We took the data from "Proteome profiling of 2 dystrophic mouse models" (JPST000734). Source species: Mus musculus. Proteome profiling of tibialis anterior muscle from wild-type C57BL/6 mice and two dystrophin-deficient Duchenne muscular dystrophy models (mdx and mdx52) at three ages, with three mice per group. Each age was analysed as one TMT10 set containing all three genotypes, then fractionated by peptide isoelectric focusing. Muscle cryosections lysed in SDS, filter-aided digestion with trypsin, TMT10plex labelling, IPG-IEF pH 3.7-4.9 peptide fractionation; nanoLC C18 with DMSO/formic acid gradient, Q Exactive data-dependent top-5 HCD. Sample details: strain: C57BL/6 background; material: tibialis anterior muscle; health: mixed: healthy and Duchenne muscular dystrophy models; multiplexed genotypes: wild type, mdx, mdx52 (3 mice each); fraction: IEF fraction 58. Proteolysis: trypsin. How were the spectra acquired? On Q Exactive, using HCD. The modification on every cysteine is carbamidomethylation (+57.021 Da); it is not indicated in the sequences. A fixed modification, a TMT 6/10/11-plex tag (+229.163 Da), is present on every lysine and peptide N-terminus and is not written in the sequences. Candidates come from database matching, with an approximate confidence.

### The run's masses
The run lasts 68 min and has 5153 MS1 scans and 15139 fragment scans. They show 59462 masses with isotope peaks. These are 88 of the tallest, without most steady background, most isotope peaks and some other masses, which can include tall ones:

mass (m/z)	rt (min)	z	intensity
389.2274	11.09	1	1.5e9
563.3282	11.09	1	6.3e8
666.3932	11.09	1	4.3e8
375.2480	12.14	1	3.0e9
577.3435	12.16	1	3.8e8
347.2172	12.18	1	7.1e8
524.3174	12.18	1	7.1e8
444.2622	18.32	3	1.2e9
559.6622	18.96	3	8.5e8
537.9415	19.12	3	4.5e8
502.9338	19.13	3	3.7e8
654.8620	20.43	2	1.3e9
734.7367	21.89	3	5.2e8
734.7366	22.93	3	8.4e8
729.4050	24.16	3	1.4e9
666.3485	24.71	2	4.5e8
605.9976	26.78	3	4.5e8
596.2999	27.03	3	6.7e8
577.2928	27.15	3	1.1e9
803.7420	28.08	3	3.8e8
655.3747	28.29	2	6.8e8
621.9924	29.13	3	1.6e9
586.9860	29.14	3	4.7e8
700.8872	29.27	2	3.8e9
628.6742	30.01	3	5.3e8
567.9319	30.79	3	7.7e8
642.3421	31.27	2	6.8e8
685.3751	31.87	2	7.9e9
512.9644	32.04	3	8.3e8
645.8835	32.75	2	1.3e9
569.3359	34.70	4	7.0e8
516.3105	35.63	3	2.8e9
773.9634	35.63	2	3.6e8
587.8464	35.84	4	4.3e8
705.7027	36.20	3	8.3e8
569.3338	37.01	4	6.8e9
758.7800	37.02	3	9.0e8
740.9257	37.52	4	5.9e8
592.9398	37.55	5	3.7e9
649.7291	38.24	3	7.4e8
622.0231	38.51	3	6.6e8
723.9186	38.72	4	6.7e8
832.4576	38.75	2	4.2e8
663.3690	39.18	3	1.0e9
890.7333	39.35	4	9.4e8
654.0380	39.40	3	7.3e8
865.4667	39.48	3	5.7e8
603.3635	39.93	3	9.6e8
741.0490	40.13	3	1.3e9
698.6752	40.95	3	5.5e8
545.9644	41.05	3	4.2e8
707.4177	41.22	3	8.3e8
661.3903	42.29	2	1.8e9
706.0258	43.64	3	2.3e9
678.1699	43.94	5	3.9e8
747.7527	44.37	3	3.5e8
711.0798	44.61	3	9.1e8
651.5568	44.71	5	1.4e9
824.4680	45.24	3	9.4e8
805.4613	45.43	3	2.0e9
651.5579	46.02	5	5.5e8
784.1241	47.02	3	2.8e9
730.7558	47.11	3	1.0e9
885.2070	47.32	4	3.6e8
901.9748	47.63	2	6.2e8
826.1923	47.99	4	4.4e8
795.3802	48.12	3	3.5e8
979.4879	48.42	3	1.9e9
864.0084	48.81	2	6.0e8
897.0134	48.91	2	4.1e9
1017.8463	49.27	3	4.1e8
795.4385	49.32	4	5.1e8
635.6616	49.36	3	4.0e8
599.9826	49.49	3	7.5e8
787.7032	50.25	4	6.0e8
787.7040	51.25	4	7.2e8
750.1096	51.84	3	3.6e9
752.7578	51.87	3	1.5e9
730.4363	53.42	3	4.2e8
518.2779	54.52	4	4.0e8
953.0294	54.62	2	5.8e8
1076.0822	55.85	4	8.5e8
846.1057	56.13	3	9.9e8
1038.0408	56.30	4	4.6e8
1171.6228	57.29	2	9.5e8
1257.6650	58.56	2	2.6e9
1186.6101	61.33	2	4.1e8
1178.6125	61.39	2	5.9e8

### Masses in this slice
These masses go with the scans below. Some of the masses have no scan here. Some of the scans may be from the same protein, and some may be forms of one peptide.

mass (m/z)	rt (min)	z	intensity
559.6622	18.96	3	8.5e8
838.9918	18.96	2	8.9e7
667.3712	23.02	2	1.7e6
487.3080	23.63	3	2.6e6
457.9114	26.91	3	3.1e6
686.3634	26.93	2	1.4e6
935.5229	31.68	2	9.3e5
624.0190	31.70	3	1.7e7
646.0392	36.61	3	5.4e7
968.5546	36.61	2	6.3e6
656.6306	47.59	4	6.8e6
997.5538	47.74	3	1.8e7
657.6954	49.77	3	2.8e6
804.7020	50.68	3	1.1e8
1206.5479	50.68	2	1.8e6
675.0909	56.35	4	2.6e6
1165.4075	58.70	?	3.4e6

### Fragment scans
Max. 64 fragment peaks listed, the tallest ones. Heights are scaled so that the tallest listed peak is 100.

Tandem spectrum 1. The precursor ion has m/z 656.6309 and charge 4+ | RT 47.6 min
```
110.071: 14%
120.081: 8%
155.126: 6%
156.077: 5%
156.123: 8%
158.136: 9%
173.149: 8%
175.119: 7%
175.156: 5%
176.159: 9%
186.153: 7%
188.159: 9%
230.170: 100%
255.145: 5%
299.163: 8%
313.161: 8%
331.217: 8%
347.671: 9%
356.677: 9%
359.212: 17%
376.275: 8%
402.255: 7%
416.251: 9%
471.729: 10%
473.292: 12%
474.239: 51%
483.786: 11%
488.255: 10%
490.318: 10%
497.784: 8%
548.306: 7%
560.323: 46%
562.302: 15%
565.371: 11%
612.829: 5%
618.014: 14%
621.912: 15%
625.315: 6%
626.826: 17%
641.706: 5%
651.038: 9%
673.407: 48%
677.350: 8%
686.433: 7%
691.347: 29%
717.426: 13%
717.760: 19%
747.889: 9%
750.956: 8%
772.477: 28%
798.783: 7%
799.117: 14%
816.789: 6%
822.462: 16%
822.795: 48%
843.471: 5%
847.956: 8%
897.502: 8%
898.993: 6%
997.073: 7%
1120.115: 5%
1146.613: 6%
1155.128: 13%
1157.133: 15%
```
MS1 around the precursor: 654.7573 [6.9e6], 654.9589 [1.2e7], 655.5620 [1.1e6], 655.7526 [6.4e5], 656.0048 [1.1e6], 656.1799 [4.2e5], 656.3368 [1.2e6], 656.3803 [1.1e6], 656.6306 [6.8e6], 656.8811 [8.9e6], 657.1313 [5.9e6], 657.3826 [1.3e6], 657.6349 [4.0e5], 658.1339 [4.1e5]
Putative peptide: EDKYEEEIKVLSD[-18.0106]K
Estimated probability: 90%
Peak annotations: y1 (376.275), y2 (473.292), y3 (560.323), y4 (673.407), y5 (772.477), y6++ (565.371), y7++ (621.912), y8++ (686.433), y9++ (750.956), y12+++ (717.426), b1 (359.212), b2 (474.239), b3++ (416.251), b4++ (497.784), b5++ (562.302), b6++ (626.826), b7++ (691.347), b8++ (747.889), b9+++ (618.014), b10+++ (651.038), a1 (331.217), tag ion (230.170), y12+++ iso1 (717.760)

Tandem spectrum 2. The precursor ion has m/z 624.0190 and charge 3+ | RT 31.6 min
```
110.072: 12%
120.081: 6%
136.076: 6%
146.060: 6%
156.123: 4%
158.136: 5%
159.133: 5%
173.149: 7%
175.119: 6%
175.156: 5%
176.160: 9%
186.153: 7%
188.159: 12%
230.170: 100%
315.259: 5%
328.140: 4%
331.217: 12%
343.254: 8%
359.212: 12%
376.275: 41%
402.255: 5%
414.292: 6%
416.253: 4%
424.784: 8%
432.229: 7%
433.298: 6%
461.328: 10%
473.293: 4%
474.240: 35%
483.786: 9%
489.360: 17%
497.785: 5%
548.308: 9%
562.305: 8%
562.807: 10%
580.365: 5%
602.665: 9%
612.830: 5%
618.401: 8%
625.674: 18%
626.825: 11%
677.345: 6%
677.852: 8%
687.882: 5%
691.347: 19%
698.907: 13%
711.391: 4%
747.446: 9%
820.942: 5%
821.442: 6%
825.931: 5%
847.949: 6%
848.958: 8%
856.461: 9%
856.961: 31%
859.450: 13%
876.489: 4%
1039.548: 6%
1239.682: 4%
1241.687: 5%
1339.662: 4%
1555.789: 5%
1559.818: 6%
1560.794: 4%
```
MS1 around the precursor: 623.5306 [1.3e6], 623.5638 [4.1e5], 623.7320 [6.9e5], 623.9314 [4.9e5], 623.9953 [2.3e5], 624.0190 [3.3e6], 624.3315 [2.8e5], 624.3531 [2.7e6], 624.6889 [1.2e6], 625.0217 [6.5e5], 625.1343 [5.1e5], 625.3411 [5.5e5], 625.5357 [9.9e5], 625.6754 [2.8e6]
Relative to scan 1, this peptide measures about 753.46 Da lighter. The peaks in common include that scan's b1, b2, b3++, b4++, b5++, b6++, b7++ and y1.
Putative peptide: EDKYEEEIK
Estimated probability: 99%
Peak annotations: y1 (376.275), y2 (489.360), y3 (618.401), y4 (747.446), y5 (876.489), y6 (1039.548), y7++ (698.907), b1 (359.212), b2 (474.240), b3++ (416.253), b4++ (497.785), b5++ (562.305), b6++ (626.825), b7++ (691.347), a1 (331.217), immonium Y (136.076), tag ion (230.170), b5++ iso1 (562.807)

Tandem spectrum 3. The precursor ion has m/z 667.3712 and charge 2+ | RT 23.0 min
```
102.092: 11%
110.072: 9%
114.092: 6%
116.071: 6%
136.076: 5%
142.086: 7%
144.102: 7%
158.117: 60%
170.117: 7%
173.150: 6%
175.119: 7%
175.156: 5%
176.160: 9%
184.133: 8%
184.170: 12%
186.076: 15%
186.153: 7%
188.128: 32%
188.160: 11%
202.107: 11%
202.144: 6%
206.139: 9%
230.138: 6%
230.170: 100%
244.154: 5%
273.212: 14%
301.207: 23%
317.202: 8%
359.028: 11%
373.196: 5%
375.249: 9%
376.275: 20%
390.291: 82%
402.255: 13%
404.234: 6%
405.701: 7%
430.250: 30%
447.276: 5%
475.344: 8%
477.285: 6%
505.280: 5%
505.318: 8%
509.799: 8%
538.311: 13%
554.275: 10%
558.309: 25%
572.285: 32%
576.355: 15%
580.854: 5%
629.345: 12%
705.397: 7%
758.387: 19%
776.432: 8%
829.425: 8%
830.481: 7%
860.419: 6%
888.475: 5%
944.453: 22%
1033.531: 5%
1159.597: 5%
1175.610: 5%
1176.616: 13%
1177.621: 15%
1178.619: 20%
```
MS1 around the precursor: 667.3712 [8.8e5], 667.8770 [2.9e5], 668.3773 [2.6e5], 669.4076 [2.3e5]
Putative peptide: no peptide assigned

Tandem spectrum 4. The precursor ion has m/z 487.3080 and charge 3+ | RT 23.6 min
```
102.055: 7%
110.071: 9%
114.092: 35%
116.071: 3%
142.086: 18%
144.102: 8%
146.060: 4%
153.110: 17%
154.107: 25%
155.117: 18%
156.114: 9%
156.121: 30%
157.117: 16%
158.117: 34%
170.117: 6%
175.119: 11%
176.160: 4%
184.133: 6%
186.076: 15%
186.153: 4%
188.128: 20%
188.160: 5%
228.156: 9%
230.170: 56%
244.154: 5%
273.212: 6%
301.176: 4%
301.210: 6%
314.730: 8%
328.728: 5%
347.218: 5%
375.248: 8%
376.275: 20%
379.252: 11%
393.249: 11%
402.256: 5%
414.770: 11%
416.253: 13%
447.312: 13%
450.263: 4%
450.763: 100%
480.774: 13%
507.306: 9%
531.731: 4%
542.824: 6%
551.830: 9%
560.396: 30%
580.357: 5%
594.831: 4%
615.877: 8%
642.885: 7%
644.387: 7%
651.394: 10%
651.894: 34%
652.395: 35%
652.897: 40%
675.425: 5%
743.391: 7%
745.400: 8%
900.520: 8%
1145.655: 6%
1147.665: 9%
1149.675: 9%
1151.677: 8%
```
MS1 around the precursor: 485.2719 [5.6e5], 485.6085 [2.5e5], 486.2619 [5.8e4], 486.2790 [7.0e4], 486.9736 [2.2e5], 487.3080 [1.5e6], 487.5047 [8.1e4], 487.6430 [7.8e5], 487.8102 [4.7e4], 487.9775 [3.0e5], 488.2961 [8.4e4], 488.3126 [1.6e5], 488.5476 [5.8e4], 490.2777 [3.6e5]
Putative peptide: TKD[-18.0106]DLAK
Estimated probability: 75%
Not ruled out: T[-18.0106]KDDLAK (confidence 10%)
Peak annotations, taking the likeliest candidate: y1 (376.275), y2 (447.312), y3 (560.396), y4 (675.425), b3++ (393.249), b4 (900.520), b4++ (450.763), b5++ (507.306), b6++ (542.824), tag ion (230.170)

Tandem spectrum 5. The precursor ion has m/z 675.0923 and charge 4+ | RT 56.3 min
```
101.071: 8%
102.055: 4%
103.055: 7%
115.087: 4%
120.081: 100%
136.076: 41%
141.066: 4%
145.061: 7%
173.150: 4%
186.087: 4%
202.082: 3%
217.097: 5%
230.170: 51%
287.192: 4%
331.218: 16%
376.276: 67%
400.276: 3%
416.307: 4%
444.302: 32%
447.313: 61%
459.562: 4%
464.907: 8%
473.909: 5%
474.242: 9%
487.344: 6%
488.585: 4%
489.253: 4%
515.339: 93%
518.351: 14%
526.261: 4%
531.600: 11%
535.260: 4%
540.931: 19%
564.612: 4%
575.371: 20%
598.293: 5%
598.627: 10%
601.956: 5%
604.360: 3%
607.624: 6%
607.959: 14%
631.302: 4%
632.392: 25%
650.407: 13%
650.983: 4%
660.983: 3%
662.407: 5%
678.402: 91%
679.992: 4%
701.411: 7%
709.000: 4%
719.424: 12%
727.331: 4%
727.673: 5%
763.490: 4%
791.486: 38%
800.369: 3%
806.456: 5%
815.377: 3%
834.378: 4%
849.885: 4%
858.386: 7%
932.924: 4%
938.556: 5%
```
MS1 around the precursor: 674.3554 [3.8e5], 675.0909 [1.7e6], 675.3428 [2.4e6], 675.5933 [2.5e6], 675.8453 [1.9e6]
Putative peptide: TLAYLFSGAQTAEAEASSGGAAK and a calcium ion in place of two protons (+37.947 Da), position not fixed by the fragments
Estimated probability: 90%
Peak annotations: y1 (376.276), y2 (447.313), y3 (518.351), y4 (575.371), y5 (632.392), y6 (719.424), y7 (806.456), b1 (331.218), b2 (444.302), b3 (515.339), b4 (678.402), b5 (791.486), b6 (938.556), y6-H2O (701.411), a2 (416.307), a3 (487.344), a4 (650.407), a5 (763.490), internal-SG (145.061), internal-GGA (186.087), internal-SGG (202.082), immonium Q (101.071), immonium E (102.055), immonium F (120.081), immonium Y (136.076), tag ion (230.170)

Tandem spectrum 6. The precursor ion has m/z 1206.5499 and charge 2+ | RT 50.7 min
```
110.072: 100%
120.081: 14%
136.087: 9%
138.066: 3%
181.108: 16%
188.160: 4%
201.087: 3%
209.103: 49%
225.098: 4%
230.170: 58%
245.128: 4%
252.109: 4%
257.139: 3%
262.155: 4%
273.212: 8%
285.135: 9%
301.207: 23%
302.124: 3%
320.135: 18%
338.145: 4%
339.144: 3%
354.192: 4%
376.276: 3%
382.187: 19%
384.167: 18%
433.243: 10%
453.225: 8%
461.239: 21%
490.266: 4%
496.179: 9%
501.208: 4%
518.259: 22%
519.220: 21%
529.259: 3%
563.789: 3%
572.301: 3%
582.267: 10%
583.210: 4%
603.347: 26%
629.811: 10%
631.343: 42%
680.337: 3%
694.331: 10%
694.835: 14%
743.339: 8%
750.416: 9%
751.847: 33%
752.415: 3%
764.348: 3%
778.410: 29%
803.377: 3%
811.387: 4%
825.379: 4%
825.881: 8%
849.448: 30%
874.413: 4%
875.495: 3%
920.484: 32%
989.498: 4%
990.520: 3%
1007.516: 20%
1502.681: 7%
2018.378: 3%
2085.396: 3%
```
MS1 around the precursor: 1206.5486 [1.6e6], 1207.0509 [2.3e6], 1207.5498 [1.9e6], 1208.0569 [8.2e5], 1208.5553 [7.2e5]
Putative peptide: ACGLFAASHNEDFPFHAEY
Estimated probability: 99%
Peak annotations: y4 (519.220), b1 (301.207), b2 (461.239), b3 (518.259), b4 (631.343), b5 (778.410), b6 (849.448), b7 (920.484), b8 (1007.516), b10++ (629.811), b11++ (694.331), b12 (1502.681), b12++ (751.847), b13++ (825.379), y4-H2O (501.208), b8-H2O (989.498), b9-H2O++ (563.789), b12-NH3++ (743.339), a1 (273.212), a2 (433.243), a3 (490.266), a4 (603.347), a5 (750.416), internal-HA-CO (181.108), internal-AE (201.087), internal-HA (209.103), internal-SH (225.098), internal-FP (245.128), internal-HN (252.109), internal-FH-CO (257.139), internal-FH (285.135), internal-HAE-H2O (320.135), internal-HAE (338.145), internal-PFH (382.187), internal-PFHA (453.225), internal-HNED (496.179), internal-PFHAE (582.267), immonium H (110.072), immonium F (120.081), tag ion (230.170), b11++ iso1 (694.835)

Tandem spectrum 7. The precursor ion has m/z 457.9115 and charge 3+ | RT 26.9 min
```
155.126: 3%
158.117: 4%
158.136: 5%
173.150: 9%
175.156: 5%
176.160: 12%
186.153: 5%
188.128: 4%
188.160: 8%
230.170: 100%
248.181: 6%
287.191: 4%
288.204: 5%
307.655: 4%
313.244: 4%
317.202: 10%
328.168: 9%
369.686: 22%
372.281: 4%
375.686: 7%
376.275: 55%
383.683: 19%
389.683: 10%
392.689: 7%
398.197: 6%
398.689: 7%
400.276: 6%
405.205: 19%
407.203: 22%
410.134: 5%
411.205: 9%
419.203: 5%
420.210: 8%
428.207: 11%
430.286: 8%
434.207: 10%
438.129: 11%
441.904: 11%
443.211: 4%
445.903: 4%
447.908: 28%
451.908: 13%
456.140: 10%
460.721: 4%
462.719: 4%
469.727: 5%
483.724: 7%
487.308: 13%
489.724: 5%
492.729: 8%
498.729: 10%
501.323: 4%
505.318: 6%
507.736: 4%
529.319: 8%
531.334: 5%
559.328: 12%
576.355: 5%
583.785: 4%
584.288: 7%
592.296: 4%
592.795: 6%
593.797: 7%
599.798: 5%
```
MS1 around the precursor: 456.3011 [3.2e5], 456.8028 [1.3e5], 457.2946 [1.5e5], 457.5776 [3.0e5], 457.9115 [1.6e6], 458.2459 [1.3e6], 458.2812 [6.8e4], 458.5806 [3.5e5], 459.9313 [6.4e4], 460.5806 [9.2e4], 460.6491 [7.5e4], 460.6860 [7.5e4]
Putative peptide: SLEAQAEK plus a calcium ion in place of two protons (+37.947 Da), site not determined
Estimated probability: 90%
Peak annotations: y1 (376.275), y3++ (307.655), y5++ (407.203), b1 (317.202), b2 (430.286), b3 (559.328), y5-H2O++ (398.197), y5-NH3++ (398.689), y6-H2O++ (462.719), a3 (531.334), p-H2O+++ (451.908), internal-AQAE[+37.9469] (438.129), tag ion (230.170)

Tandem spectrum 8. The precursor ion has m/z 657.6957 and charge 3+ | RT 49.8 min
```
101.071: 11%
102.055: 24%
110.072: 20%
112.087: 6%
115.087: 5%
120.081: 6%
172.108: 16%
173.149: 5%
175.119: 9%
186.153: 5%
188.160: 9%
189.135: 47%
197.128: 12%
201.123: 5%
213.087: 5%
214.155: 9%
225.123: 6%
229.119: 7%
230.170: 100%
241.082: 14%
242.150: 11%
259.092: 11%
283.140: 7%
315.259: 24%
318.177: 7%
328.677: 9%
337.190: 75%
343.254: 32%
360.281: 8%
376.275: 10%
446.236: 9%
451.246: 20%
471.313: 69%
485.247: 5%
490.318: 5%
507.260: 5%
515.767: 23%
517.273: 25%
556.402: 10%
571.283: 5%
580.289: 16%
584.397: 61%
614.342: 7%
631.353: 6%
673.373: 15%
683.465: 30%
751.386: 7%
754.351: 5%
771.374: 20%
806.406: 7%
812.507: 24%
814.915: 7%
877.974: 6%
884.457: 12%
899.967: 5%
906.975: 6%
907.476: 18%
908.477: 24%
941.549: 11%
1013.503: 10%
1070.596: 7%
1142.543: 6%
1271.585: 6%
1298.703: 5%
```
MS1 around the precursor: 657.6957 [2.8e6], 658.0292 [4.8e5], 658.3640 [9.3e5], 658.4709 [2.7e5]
Putative peptide: IQLVEEELDRAQER[+14.0157]
Estimated probability: 60%
Not ruled out: IQLVEEELDRAQE[+14.0157]R (confidence 30%)
Peak annotations, taking the likeliest candidate: y1 (189.135), y2 (318.177), y3 (446.236), y4 (517.273), y5 (673.373), y5++ (337.190), y7++ (451.246), y8++ (515.767), y9++ (580.289), y13++ (814.915), b1 (343.254), b2 (471.313), b3 (584.397), b4 (683.465), b5 (812.507), b6 (941.549), b7 (1070.596), b9 (1298.703), y1-NH3 (172.108), y5-NH3++ (328.677), y6-NH3 (771.374), y7-NH3 (884.457), y8-NH3 (1013.503), y9-NH3 (1142.543), y9-H2O++ (571.283), y10-NH3 (1271.585), y13-NH3++ (806.406), a1 (315.259), a3 (556.402), internal-VE-CO (201.123), internal-QL-CO (214.155), internal-VE (229.119), internal-EE-H2O (241.082), internal-QL (242.150), internal-EE (259.092), internal-RAQE (485.247), immonium Q (101.071), immonium E (102.055), immonium R-NH3 (112.087), tag ion (230.170)

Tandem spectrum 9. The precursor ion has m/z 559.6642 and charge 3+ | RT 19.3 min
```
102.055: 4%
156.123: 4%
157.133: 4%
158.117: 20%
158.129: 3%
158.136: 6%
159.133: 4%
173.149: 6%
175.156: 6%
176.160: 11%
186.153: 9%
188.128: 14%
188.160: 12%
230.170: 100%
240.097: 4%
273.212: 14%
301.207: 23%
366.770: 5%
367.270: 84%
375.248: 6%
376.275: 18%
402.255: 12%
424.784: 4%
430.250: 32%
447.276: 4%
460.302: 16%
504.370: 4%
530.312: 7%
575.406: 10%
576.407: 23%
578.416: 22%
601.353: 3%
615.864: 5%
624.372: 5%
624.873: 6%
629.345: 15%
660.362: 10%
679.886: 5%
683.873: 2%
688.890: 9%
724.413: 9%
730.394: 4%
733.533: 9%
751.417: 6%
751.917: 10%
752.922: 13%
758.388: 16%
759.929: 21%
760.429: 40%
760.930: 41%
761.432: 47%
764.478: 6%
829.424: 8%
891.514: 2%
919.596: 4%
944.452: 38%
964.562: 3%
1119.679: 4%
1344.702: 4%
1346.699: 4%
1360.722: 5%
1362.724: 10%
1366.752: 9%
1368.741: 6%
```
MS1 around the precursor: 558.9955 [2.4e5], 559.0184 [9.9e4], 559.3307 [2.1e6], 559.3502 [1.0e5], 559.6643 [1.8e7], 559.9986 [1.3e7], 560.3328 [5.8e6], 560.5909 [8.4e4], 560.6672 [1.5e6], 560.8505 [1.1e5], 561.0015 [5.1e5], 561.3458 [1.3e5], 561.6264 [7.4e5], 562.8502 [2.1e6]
Putative peptide: AEQAEADKK
Estimated probability: 99%
Peak annotations: y1 (376.275), y2 (733.533), y2++ (367.270), y3++ (424.784), y4 (919.596), y4++ (460.302), y6 (1119.679), y7++ (624.372), y8++ (688.890), b1 (301.207), b2 (430.250), b4 (629.345), b5 (758.388), b6 (829.424), b7 (944.452), y7-NH3++ (615.864), y8-H2O++ (679.886), a1 (273.212), a2 (402.255), a3 (530.312), a4 (601.353), a5 (730.394), immonium E (102.055), tag ion (230.170), y7++ iso1 (624.873)

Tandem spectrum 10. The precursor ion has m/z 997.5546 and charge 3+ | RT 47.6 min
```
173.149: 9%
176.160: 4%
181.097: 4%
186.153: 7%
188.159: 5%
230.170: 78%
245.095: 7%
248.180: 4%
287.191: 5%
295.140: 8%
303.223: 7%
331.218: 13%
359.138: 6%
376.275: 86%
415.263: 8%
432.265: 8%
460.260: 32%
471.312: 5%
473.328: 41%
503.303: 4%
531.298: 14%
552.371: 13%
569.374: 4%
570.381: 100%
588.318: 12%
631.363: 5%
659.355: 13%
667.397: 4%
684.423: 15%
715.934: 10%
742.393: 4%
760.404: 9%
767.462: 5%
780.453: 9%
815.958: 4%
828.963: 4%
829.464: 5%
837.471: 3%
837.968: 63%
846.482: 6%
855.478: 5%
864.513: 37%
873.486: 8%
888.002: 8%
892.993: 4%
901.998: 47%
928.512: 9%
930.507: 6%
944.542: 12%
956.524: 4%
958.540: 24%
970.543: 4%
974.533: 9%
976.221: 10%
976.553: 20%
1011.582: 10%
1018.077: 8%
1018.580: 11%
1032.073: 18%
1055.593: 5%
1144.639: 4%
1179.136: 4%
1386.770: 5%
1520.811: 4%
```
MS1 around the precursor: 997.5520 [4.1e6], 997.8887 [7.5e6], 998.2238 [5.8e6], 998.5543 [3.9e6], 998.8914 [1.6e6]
Putative peptide: TEAGATLTVKEDQIFPM[+15.9949]NPPK
Estimated probability: 99%
Peak annotations: y1 (376.275), y2 (473.328), y3 (570.381), y4 (684.423), y6 (928.512), b1 (331.218), b2 (460.260), b3 (531.298), b4 (588.318), b5 (659.355), b6 (760.404), b7 (873.486), b8 (974.533), b10++ (715.934), b11++ (780.453), b12++ (837.968), b13++ (901.998), b14++ (958.540), b15++ (1032.073), y3-H2O (552.371), y4-NH3 (667.397), y5-CH4SO (767.462), y6-CH4SO (864.513), y7-CH4SO (1011.582), b6-H2O (742.393), b7-H2O (855.478), b8-H2O (956.524), b9-H2O (1055.593), b12-H2O++ (828.963), b13-H2O++ (892.993), a1 (303.223), a2 (432.265), a3 (503.303), a5 (631.363), p-CH4SO+++ (976.221), internal-PM[+15.9949] (245.095), internal-PM[+15.9949]N (359.138), tag ion (230.170), b12-H2O++ iso1 (829.464), p-CH4SO+++ iso1 (976.553)

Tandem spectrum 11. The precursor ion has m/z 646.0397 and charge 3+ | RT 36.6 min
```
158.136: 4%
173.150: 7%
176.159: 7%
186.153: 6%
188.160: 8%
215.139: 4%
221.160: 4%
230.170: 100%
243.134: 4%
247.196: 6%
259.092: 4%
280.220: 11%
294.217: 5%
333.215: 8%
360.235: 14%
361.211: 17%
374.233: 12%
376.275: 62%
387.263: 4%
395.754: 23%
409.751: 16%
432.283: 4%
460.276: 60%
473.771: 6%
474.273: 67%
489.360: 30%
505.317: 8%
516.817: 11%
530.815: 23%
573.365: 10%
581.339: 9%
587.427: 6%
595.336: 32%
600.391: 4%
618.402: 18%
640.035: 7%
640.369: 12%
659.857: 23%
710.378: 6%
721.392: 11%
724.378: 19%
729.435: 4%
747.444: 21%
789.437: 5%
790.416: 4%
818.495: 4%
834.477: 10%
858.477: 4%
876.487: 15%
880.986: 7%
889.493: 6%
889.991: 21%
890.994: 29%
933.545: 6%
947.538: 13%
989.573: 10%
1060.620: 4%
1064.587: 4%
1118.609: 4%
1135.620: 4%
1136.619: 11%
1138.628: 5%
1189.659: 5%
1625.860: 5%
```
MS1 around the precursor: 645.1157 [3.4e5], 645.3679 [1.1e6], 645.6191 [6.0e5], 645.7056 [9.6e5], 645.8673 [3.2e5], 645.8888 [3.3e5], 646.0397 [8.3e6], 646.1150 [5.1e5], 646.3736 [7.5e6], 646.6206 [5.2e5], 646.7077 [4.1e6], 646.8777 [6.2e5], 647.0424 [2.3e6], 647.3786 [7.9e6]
Putative peptide: KCAELEEELK
Estimated probability: 99%
Peak annotations: y1 (376.275), y2 (489.360), y3 (618.402), y5 (876.487), y6 (989.573), y7 (1118.609), b1 (587.427), b1++ (294.217), b2++ (374.233), b3 (818.495), b3++ (409.751), b4 (947.538), b4++ (474.273), b5 (1060.620), b5++ (530.815), b6 (1189.659), b6++ (595.336), b7++ (659.857), b8++ (724.378), y3-H2O (600.391), y4-H2O (729.435), y5-H2O (858.477), p-H2O+++ (640.035), p-NH3+++ (640.369), internal-EL-CO (215.139), internal-EL (243.134), internal-EE (259.092), tag ion (230.170)

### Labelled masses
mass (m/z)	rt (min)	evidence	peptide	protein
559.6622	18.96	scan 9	AEQAEADKK	Tpm1 (or a close relative)
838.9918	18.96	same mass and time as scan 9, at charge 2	AEQAEADKK	Tpm1 (or a close relative)
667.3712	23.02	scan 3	unknown	-
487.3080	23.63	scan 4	TKD[-18.0106]DLAK (site uncertain)	Myh2
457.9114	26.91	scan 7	SLEAQAEK with a calcium ion in place of two protons (+37.947 Da); the site is not settled	Tpm1 (or a close relative)
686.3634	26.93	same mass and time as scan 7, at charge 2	SLEAQAEK with a calcium ion in place of two protons (+37.947 Da); the site is not settled	Tpm1 (or a close relative)
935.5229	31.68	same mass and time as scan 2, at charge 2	EDKYEEEIK	Tpm1 (or a close relative)
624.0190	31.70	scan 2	EDKYEEEIK	Tpm1 (or a close relative)
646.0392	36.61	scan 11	KCAELEEELK	Tpm1
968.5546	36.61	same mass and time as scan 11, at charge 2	KCAELEEELK	Tpm1
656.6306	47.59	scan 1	EDKYEEEIKVLSD[-18.0106]K	Tpm1
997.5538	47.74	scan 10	TEAGATLTVKEDQIFPM[+15.9949]NPPK	Myh2
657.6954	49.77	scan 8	IQLVEEELDRAQER[+14.0157] (site uncertain)	Tpm1 (or a close relative)
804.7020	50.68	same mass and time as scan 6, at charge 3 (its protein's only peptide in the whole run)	ACGLFAASHNEDFPFHAEY	Akr1b10 (rests on one peptide)
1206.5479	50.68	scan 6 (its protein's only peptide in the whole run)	ACGLFAASHNEDFPFHAEY	Akr1b10 (rests on one peptide)
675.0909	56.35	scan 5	TLAYLFSGAQTAEAEASSGGAAK, carrying a calcium ion in place of two protons (+37.947 Da) at an undetermined site	Myh2
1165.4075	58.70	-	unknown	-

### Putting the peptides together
- Scans 1, 2, 7, 8, 9 and 11: 6 peptides of Tropomyosin alpha-1 chain (Tpm1, P58771). These scans cover residues 22-30, 92-105, 189-198, 206-213 and 218-231 of its 284 residues. 4 of the peptides could also come from a close relative.
- Scans 4, 5 and 10: 3 peptides of Myosin-2 (Myh2, G3UW82). These scans cover residues 64-84, 619-641 and 866-872 of its 1942 residues.